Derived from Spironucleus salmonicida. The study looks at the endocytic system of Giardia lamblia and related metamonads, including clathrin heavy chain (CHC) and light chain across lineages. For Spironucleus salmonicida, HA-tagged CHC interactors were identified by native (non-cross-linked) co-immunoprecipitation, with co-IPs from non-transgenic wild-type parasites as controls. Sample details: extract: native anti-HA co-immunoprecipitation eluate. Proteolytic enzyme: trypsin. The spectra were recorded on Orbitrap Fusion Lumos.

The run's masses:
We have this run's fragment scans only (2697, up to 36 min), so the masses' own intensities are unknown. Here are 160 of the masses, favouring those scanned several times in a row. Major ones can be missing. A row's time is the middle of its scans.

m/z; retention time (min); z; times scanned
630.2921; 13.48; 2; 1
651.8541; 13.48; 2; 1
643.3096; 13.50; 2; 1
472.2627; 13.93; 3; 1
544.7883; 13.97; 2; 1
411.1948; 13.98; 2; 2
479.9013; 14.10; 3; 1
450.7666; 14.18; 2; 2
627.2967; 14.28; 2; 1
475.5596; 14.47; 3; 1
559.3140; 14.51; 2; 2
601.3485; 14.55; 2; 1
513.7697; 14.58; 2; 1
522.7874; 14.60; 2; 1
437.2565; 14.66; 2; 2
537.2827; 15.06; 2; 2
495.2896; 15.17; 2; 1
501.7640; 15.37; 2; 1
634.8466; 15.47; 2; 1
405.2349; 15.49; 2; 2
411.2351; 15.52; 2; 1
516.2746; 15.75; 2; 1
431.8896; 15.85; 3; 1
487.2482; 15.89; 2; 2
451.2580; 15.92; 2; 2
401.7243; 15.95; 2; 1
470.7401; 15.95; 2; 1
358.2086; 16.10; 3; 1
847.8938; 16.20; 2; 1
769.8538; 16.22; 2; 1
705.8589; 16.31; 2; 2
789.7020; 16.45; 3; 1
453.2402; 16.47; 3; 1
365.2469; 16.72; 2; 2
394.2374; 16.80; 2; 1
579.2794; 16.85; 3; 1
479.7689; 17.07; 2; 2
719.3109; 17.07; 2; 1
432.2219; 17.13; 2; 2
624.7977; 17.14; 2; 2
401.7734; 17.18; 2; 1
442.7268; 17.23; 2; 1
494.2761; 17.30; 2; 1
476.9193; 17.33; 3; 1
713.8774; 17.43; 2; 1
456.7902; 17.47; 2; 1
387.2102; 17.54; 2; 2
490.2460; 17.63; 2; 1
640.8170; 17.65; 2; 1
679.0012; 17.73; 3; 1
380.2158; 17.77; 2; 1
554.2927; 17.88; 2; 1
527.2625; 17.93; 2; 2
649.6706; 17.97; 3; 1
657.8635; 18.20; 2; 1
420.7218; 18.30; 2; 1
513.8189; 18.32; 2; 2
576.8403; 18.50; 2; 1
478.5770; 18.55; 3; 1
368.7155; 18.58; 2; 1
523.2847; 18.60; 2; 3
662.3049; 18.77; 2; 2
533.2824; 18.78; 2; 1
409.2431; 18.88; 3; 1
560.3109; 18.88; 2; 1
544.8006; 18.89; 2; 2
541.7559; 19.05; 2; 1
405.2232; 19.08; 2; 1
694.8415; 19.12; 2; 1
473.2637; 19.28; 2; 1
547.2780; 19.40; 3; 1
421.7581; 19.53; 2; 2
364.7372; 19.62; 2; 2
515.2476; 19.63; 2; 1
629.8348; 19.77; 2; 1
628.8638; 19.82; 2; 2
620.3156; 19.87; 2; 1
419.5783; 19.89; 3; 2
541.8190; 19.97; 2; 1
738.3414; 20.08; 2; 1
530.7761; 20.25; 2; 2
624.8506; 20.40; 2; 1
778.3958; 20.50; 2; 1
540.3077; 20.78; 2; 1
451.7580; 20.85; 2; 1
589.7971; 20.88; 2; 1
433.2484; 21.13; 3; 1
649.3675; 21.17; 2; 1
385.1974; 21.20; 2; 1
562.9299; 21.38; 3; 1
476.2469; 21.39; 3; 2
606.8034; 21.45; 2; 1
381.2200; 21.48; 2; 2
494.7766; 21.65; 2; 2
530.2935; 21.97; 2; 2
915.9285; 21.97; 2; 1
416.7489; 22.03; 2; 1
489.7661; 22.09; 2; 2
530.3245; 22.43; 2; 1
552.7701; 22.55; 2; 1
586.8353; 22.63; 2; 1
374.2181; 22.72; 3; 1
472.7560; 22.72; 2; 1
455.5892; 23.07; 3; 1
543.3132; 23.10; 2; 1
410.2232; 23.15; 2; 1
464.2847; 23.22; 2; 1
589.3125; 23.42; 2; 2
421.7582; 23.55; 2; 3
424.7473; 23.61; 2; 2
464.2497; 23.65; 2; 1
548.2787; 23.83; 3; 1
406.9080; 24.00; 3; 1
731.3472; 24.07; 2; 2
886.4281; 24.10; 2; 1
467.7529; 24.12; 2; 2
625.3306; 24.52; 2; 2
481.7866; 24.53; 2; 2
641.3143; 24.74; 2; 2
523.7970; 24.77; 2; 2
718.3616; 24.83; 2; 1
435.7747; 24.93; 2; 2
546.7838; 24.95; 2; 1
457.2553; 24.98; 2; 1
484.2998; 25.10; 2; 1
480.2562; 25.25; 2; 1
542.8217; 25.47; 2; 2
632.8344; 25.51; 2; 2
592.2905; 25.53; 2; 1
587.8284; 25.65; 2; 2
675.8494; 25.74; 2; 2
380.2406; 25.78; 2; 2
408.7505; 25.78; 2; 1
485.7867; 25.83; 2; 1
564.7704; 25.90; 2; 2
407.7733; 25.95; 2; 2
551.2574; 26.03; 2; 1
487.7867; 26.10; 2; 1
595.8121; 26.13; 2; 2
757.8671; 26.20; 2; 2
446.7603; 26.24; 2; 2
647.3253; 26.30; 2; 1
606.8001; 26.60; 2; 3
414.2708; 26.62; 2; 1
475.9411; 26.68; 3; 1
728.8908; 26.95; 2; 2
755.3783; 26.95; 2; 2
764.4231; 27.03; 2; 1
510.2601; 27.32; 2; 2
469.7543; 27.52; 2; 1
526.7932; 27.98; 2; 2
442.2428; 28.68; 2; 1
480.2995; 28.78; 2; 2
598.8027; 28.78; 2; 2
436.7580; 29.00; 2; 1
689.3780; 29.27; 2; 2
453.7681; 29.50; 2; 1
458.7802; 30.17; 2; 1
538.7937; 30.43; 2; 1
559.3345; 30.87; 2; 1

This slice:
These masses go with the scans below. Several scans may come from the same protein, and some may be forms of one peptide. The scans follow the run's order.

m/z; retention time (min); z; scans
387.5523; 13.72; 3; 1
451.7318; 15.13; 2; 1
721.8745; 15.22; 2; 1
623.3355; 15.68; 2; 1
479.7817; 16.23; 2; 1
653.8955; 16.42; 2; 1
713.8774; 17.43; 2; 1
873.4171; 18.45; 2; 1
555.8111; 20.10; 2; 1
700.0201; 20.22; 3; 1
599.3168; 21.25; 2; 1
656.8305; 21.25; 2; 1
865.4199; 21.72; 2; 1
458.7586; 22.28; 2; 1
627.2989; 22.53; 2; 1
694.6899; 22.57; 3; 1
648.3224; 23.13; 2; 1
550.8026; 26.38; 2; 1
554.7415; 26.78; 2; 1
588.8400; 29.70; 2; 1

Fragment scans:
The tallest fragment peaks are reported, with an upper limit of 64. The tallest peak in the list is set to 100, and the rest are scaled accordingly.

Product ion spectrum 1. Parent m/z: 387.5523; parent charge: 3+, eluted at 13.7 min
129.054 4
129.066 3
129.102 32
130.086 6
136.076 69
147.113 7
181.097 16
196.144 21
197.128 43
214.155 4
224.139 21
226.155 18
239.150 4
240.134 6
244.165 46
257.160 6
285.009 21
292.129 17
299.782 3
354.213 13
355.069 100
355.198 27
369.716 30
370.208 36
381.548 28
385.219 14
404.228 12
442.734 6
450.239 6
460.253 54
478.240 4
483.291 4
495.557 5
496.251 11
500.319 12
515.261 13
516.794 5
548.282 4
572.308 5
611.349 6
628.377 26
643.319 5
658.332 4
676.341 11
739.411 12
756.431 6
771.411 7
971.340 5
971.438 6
Call: QLYQQKQPK
Match probability: 99%
Source protein: Uncharacterized protein (SS50377_17735, V6LE19)
Ions assigned: y1-18 129.102; y1-17 130.086; imm Y 136.076; y1 147.113; a2 214.155; b2-18 224.139; y2-18 226.155; y2 244.165; internal QK 257.160; internal YQ 292.129; y3-18 354.213; y3-17 355.198; y6-17^2+ 370.208; parent-18^3+ 381.548; internal QQK 385.219; b7-18^2+ 450.239; y7^2+ 460.253; y4-17 483.291; y4 500.319; b4-18 515.261; y8^2+ 516.794; internal YQQK 548.282; y5-17 611.349; y5 628.377; b5-18 643.319; y6-17 739.411; y6 756.431; b6-18 771.411

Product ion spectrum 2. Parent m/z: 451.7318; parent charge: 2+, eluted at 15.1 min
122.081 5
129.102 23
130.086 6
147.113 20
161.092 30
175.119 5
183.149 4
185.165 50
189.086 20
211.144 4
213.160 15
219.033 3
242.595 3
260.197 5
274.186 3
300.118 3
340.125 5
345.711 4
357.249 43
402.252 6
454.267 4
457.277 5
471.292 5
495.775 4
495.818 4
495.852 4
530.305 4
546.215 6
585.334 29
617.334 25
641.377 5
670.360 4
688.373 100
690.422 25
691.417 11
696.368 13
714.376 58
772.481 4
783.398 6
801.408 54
Call: TSENNPLK
Match probability: 99%
Source protein: Uncharacterized protein (SS50377_17735, V6LE19)
Ions assigned: y1-18 129.102; y1-17 130.086; y1 147.113; a2 161.092; internal PL-28 183.149; b2 189.086; internal PL 211.144; y2 260.197; b3-18 300.118; y3 357.249; y4-17 454.267; y4 471.292; b5 546.215; y5 585.334; y6-18 696.368; y6 714.376; y7-18 783.398; y7 801.408

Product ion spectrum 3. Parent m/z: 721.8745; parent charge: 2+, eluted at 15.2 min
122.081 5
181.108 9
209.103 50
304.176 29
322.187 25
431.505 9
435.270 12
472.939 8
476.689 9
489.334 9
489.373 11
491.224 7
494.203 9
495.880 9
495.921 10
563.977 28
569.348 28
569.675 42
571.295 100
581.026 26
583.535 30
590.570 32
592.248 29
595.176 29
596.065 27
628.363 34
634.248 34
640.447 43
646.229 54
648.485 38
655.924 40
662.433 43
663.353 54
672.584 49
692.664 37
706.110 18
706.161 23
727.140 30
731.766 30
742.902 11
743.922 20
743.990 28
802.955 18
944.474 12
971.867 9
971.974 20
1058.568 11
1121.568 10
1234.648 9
Call: HAIIM(+15.99)SNSQQAVK
Match probability: 90%
Source protein: Uncharacterized protein (SS50377_17735, V6LE19)
Ions assigned: a2 181.108; b2 209.103; b3-18 304.176; b3 322.187; b4 435.270; b9-17^2+ 491.224; y9-64 944.474; y10 1121.568; y11 1234.648

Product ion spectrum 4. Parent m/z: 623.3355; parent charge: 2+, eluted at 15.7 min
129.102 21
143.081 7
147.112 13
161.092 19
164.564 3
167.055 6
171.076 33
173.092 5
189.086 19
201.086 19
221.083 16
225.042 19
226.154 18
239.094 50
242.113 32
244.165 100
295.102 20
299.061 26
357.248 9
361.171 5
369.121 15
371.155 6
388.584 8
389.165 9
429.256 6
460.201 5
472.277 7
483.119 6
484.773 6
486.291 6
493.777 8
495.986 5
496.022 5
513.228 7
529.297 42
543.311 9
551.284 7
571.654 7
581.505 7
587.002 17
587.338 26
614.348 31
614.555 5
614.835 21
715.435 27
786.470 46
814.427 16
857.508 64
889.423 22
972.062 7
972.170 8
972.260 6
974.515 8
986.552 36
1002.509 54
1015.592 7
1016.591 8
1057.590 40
Call: STAEAAKTELPK
Match probability: 99%
Source protein: Hsp88-like protein (SS50377_12298, V6LTM7)
Ions assigned: y1-18 129.102; internal AA 143.081; y1 147.112; a2 161.092; b2-18 171.076; internal TA 173.092; b2 189.086; internal AE 201.086; y2-18 226.154; b3-18 242.113; y2 244.165; y3 357.248; a4 361.171; b4-18 371.155; b4 389.165; y8^2+ 429.256; b5 460.201; internal KTEL 472.277; y9-18^2+ 484.773; y4 486.291; y9^2+ 493.777; b6-18 513.228; y10^2+ 529.297; y5 587.338; y6 715.435; y7 786.470; y8 857.508; b9 889.423; a10 974.515; y9 986.552; b10 1002.509; y10 1057.590

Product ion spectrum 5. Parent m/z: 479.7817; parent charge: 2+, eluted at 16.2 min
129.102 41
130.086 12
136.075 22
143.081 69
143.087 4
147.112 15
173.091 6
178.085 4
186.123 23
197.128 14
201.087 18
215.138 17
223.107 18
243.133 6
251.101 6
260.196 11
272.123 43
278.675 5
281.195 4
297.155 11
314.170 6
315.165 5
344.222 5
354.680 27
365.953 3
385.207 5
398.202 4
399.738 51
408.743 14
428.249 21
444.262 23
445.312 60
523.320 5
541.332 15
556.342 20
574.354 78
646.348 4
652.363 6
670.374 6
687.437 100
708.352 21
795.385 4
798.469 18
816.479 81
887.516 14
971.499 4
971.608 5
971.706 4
Call: AAELEGKLK
Match probability: 99%
Source protein: Hsp88-like protein (SS50377_12298, V6LTM7)
Ions assigned: y1-18 129.102; y1-17 130.086; b2 143.081; y1 147.112; internal AE-28 173.091; internal GK 186.123; internal AE 201.087; internal EL-28 215.138; internal EL 243.133; y2 260.196; b3 272.123; y5-18^2+ 278.675; internal EGK-18 297.155; internal AEL 314.170; internal EGK 315.165; y6^2+ 344.222; b4 385.207; y7-18^2+ 399.738; y7^2+ 408.743; internal LEGK 428.249; y8^2+ 444.262; y4 445.312; y5-18 556.342; y5 574.354; y6 687.437; y7-18 798.469; y7 816.479; y8 887.516

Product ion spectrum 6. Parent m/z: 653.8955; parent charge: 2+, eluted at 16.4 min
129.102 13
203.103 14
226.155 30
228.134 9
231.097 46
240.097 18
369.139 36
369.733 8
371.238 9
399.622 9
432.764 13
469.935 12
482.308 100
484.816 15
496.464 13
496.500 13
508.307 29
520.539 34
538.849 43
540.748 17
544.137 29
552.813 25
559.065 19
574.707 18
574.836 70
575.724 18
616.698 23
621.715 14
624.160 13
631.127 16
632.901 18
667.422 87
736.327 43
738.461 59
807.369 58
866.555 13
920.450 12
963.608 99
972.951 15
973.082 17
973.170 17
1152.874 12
Call: TELPKAPAKPVR
Match probability: 99%
Source protein: Hsp88-like protein (SS50377_12298, V6LTM7)
Ions assigned: a2 203.103; internal PK 226.155; b2 231.097; y7^2+ 369.733; y3 371.238; y9^2+ 482.308; y10^2+ 538.849; y6 667.422; y7 738.461; y8 866.555; y9 963.608

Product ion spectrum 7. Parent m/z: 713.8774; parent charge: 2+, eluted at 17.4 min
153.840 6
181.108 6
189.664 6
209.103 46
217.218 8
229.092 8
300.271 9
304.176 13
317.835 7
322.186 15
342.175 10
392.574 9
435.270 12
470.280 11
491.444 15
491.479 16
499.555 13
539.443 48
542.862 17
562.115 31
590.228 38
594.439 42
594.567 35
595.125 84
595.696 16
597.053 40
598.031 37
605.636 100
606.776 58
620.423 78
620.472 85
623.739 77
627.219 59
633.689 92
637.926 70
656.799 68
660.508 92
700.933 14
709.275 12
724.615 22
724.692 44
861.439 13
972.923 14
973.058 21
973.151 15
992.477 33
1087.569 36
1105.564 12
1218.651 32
Compared with scan 3, this peptide measures about 15.99 Da lighter. Shared peaks include that scan's b2, b3 and b4. Moved by the same mass: that scan's y10 to 1105.564, y11 to 1218.651.
Call: HAIIMSNSQQAVK
Match probability: 90%
Source protein: Uncharacterized protein (SS50377_17735, V6LE19)
Ions assigned: a2 181.108; b2 209.103; b3-18 304.176; b3 322.186; b4 435.270; y8 861.439; y9 992.477; y10 1105.564; y11 1218.651

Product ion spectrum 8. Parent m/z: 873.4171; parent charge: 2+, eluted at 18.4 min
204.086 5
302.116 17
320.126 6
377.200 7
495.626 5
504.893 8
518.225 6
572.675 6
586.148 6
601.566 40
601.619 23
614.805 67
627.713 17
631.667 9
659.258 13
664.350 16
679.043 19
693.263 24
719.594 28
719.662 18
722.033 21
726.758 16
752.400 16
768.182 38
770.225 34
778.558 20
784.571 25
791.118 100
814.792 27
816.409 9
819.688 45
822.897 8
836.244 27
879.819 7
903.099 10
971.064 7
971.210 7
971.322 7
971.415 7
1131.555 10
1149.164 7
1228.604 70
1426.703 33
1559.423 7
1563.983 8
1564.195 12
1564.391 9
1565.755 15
Call: ATM(+15.99)PTPPSENVEVTEK
Match probability: 90%
Source protein: Hsp88-like protein (SS50377_12298, V6LTM7)
Ions assigned: b3-18 302.116; b3 320.126; y3 377.200; b5 518.225; y11^2+ 614.805; y10 1131.555; y11 1228.604; y13 1426.703

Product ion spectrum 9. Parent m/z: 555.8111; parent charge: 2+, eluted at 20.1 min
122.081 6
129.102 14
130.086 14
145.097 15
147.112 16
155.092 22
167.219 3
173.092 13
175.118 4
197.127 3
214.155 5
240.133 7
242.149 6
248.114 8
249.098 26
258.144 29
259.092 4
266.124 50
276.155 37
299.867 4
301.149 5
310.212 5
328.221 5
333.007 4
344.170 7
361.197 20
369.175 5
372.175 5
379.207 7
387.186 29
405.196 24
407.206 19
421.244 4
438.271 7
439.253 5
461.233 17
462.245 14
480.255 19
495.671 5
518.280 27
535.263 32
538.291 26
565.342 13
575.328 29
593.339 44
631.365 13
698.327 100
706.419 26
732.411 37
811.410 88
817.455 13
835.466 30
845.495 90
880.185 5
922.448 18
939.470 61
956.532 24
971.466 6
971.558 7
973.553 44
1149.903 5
Call: HQLTIIEEK
Match probability: 99%
Source protein: Hsp88-like protein (SS50377_12298, V6LTM7)
Ions assigned: y1-18 129.102; y1-17 130.086; y1 147.112; internal QL-28 214.155; internal QL 242.149; b2-18 248.114; b2-17 249.098; y2-18 258.144; internal EE 259.092; b2 266.124; y2 276.155; internal LTI-18 310.212; internal LTI 328.221; b3-18 361.197; internal IEE 372.175; b3 379.207; y3-18 387.186; y3 405.196; b4-18 462.245; b4 480.255; y4 518.280; a5 565.342; b5-18 575.328; b5 593.339; y5 631.365; b6 706.419; y6 732.411; b7-18 817.455; b7 835.466; y7 845.495; y8-17 956.532; y8 973.553

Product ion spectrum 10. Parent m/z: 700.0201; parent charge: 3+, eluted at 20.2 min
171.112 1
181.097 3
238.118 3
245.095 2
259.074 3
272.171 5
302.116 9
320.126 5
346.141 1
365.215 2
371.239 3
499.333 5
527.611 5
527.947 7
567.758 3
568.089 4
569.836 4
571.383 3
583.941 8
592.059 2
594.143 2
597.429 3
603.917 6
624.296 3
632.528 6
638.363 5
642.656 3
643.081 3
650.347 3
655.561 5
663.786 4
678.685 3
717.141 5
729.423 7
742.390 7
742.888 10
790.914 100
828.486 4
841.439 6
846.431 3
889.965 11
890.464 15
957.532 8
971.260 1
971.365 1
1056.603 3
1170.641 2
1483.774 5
Relative to scan 8, the neutral mass is about 352.22 Da heavier. The peaks in common include that scan's b3. Shifted by that mass, divided by the ion's charge: that scan's y3 to 729.423 (y6 here), y10 to 1483.774 (y13 here), y11^2+ to 790.914 (y14^2+ here).
Call: ATM(+15.99)PTPPSENVEVTEKVPR
Match probability: 99%
Source protein: Hsp88-like protein (SS50377_12298, V6LTM7)
Ions assigned: internal M(+15.99)P 245.095; y2 272.171; b3-18 302.116; b3 320.126; internal TM(+15.99)P 346.141; y6^2+ 365.215; y3 371.239; y4 499.333; internal PPSENV 624.296; y17^3+ 642.656; y11^2+ 650.347; parent-64^3+ 678.685; y6 729.423; y13^2+ 742.390; y13^2+ 13C 742.888; y14^2+ 790.914; y7 828.486; y15^2+ 841.439; y16^2+ 889.965; y16^2+ 13C 890.464; y8 957.532; y9 1056.603; y10 1170.641; y13 1483.774

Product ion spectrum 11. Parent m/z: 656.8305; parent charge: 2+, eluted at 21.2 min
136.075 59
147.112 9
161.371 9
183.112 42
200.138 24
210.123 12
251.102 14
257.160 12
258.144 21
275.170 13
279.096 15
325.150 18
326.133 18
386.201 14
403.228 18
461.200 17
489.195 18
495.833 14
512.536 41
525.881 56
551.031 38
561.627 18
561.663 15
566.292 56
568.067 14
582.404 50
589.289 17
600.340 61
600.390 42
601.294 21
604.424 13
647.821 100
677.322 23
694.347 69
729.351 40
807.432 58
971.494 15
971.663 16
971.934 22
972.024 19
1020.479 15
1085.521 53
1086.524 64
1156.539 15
Call: QVDYLQYQQK
Match probability: 99%
Source protein: Uncharacterized protein (SS50377_17735, V6LE19)
Ions assigned: imm Y 136.075; y1 147.112; a2 200.138; b2-18 210.123; internal DY-28 251.102; y2-18 257.160; y2-17 258.144; y2 275.170; internal DY 279.096; b3-18 325.150; b3-17 326.133; y3-17 386.201; y3 403.228; b4-17 489.195; y4 566.292; b5-18 601.294; parent-18^2+ 647.821; y5-17 677.322; y5 694.347; b6-18 729.351; y6 807.432; b8-18 1020.479; y8 1085.521; y8 13C 1086.524

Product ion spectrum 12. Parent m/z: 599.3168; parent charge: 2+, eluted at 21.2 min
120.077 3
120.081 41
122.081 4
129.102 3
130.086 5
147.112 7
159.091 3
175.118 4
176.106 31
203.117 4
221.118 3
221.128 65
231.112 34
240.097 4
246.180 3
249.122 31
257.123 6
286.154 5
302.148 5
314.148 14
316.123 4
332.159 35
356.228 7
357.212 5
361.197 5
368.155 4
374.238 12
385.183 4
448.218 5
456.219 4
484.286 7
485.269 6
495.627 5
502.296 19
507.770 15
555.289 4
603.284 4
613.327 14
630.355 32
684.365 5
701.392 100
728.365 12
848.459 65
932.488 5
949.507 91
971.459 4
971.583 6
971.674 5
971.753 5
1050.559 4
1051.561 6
Call: FTTFAQQQVK
Match probability: 99%
Source protein: Uncharacterized protein (SS50377_17735, V6LE19)
Ions assigned: imm F 120.081; y1-18 129.102; y1-17 130.086; y1 147.112; a2 221.128; b2-18 231.112; y2 246.180; b2 249.122; internal QQ 257.123; b3-18 332.159; y3-18 356.228; y3-17 357.212; y3 374.238; internal QQQ 385.183; internal TFAQ 448.218; internal AQQQ 456.219; y4-18 484.286; y4-17 485.269; y4 502.296; y5-17 613.327; y5 630.355; y6-17 684.365; y6 701.392; y7 848.459; y8-17 932.488; y8 949.507; y9 1050.559; y9 13C 1051.561

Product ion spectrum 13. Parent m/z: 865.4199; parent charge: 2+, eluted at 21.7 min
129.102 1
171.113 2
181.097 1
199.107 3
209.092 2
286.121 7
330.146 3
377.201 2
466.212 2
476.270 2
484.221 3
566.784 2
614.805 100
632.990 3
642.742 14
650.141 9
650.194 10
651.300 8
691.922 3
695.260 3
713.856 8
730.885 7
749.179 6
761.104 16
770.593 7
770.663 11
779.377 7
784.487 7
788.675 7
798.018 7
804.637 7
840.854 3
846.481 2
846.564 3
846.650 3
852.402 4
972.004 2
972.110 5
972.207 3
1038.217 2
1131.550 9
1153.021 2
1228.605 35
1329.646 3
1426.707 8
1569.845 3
Relative to scan 8, the neutral mass is about 15.99 Da lighter. The peaks in common include scan 8's y3, y10, y11, y11^2+ and y13.
Call: ATMPTPPSENVEVTEK
Match probability: 90%
Source protein: Hsp88-like protein (SS50377_12298, V6LTM7)
Ions assigned: y1-18 129.102; internal PT-28 171.113; internal PT-18 181.097; internal PT 199.107; b3-18 286.121; internal TMP 330.146; y3 377.201; y4 476.270; b5-18 484.221; y11^2+ 614.805; y13^2+ 713.856; y14^2+ 779.377; y10 1131.550; y11 1228.605; y12 1329.646; y13 1426.707

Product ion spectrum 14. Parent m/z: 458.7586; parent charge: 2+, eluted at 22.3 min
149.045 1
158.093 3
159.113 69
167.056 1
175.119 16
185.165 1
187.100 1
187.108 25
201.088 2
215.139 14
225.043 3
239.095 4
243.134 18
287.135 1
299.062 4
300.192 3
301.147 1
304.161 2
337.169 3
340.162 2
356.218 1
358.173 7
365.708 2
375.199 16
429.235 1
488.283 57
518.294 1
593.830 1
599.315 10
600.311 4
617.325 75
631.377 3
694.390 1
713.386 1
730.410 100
Call: SVIEIAER
Match probability: 99%
Source protein: Uncharacterized protein (SS50377_17735, V6LE19)
Ions assigned: y1-17 158.093; a2 159.113; y1 175.119; b2 187.108; internal AE 201.088; internal IE-28 215.139; internal IE 243.134; y2-17 287.135; b3 300.192; y2 304.161; internal IEI 356.218; y3-17 358.173; y6^2+ 365.708; y3 375.199; b4 429.235; y4 488.283; y5-18 599.315; y5 617.325; y6-17 713.386; y6 730.410

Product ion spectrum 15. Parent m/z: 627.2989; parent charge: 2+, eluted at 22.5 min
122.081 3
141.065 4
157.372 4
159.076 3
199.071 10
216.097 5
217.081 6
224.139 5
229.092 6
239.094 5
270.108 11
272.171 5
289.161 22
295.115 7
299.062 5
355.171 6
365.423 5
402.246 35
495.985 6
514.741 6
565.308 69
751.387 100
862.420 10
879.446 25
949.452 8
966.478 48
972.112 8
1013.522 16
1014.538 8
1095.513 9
Call: ASESQWYINR
Match probability: 99%
Source protein: Uncharacterized protein (SS50377_17735, V6LE19)
Ions assigned: b2-18 141.065; b2 159.076; internal SE-18 199.071; internal SQ 216.097; internal SE 217.081; b3-18 270.108; y2 289.161; y3 402.246; y4 565.308; y5 751.387; y6-17 862.420; y6 879.446; y7-17 949.452; y7 966.478; y8 1095.513

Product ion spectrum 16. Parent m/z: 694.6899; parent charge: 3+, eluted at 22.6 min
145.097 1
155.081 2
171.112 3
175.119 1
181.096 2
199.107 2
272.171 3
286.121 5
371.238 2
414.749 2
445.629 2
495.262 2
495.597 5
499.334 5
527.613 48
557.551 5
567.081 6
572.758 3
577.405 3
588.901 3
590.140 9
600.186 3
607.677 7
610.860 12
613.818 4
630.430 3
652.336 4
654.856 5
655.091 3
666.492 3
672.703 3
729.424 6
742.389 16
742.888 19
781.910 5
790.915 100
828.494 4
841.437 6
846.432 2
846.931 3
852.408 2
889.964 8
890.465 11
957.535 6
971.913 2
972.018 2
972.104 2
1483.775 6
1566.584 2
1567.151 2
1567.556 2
Compared with scan 10, the neutral mass is about 15.99 Da lighter. Recurring here: that scan's y6, y7, y8, y13, y13^2+, y14^2+, y15^2+ and y16^2+.
Call: ATMPTPPSENVEVTEKVPR
Match probability: 99%
Source protein: Hsp88-like protein (SS50377_12298, V6LTM7)
Ions assigned: a2 145.097; b2-18 155.081; internal PT-28 171.112; y1 175.119; internal PT-18 181.096; internal PT 199.107; y2 272.171; b3-18 286.121; y3 371.238; y7^2+ 414.749; y4 499.334; y6 729.424; y13^2+ 742.389; y13^2+ 13C 742.888; y14-18^2+ 781.910; y14^2+ 790.915; y7 828.494; y15^2+ 841.437; y16^2+ 889.964; y16^2+ 13C 890.465; y8 957.535; y13 1483.775

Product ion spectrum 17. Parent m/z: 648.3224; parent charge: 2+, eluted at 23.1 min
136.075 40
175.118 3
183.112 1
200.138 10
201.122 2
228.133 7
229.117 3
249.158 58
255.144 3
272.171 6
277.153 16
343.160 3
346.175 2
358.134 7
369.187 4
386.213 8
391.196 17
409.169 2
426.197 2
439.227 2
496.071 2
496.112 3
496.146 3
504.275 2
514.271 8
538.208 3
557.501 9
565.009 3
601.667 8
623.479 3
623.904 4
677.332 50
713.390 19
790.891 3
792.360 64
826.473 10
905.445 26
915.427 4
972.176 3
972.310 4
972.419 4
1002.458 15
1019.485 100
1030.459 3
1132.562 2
Call: YINLDYQNPR
Match probability: 99%
Source protein: Uncharacterized protein (SS50377_17735, V6LE19)
Ions assigned: imm Y 136.075; y1 175.118; internal IN-28 200.138; internal LD-28 201.122; internal IN 228.133; internal LD 229.117; a2 249.158; y2-17 255.144; y2 272.171; b2 277.153; internal NLD 343.160; y3-17 369.187; y3 386.213; b3 391.196; b4 504.275; y4 514.271; y5 677.332; y6 792.360; y7 905.445; y8-17 1002.458; y8 1019.485; y9 1132.562

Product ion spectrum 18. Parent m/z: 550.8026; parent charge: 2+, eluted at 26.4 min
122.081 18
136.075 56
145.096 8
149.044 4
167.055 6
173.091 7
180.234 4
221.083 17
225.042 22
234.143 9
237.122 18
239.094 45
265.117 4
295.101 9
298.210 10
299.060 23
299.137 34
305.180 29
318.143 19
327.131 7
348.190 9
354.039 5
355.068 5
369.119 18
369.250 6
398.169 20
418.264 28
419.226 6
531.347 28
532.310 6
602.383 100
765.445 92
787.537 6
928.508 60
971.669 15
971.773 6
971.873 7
Call: ATYYALLASK
Match probability: 99%
Source protein: Uncharacterized protein (SS50377_17735, V6LE19)
Ions assigned: imm Y 136.075; a2 145.096; b2 173.091; y2 234.143; internal TY-28 237.122; internal TY 265.117; internal ALL 298.210; internal YY-28 299.137; y3 305.180; b3-18 318.143; internal YY 327.131; internal YAL 348.190; internal ALLA 369.250; internal YYA 398.169; y4 418.264; y5 531.347; y6 602.383; y7 765.445; y8 928.508

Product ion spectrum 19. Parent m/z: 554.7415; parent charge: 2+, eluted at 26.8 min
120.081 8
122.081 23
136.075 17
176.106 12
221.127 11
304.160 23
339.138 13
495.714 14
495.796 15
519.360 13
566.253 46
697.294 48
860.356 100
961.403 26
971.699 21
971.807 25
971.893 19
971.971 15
Call: FTYMFDER
Match probability: 99%
Source protein: Uncharacterized protein (SS50377_17735, V6LE19)
Ions assigned: imm F 120.081; imm Y 136.075; a2 221.127; y2 304.160; y4 566.253; y5 697.294; y6 860.356; y7 961.403

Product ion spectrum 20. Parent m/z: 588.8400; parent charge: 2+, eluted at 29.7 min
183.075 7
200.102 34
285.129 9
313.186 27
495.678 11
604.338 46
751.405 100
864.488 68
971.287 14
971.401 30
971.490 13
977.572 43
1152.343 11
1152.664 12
Call: AQLLFGSALTR
Match probability: 90%
Source protein: Uncharacterized protein (SS50377_17735, V6LE19)
Ions assigned: b2-17 183.075; b2 200.102; b3 313.186; y6 604.338; y7 751.405; y8 864.488; y9 977.572

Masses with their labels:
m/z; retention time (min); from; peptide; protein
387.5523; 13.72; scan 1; QLYQQKQPK; Uncharacterized protein (V6LE19)
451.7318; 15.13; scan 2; TSENNPLK; Uncharacterized protein (V6LE19)
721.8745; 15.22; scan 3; HAIIM(+15.99)SNSQQAVK; Uncharacterized protein (V6LE19)
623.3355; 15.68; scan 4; STAEAAKTELPK; Hsp88-like protein (V6LTM7)
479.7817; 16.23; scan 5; AAELEGKLK; Hsp88-like protein (V6LTM7)
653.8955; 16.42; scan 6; TELPKAPAKPVR; Hsp88-like protein (V6LTM7)
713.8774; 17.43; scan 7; HAIIMSNSQQAVK; Uncharacterized protein (V6LE19)
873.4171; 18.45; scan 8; ATM(+15.99)PTPPSENVEVTEK; Hsp88-like protein (V6LTM7)
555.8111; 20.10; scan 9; HQLTIIEEK; Hsp88-like protein (V6LTM7)
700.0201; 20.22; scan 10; ATM(+15.99)PTPPSENVEVTEKVPR; Hsp88-like protein (V6LTM7)
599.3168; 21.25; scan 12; FTTFAQQQVK; Uncharacterized protein (V6LE19)
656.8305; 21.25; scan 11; QVDYLQYQQK; Uncharacterized protein (V6LE19)
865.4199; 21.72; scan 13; ATMPTPPSENVEVTEK; Hsp88-like protein (V6LTM7)
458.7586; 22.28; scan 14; SVIEIAER; Uncharacterized protein (V6LE19)
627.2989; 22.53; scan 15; ASESQWYINR; Uncharacterized protein (V6LE19)
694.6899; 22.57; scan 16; ATMPTPPSENVEVTEKVPR; Hsp88-like protein (V6LTM7)
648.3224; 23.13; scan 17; YINLDYQNPR; Uncharacterized protein (V6LE19)
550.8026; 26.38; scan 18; ATYYALLASK; Uncharacterized protein (V6LE19)
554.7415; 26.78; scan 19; FTYMFDER; Uncharacterized protein (V6LE19)
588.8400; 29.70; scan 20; AQLLFGSALTR; Uncharacterized protein (V6LE19)

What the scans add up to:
- Scans 1, 2, 3, 7, 11, 12, 14, 15, 17, 18, 19 and 20: 11 peptides of Uncharacterized protein (SS50377_17735, V6LE19). These scans cover residues 269-288, 573-585, 616-626, 819-826, 882-898, 1152-1161, 1255-1264, 1295-1304 and 1338-1345 of its 1374 residues.
- Scans 4, 5, 6, 8, 9, 10, 13 and 16: 6 peptides of Hsp88-like protein (SS50377_12298, V6LTM7). These scans cover residues 577-614 and 710-727 of its 852 residues.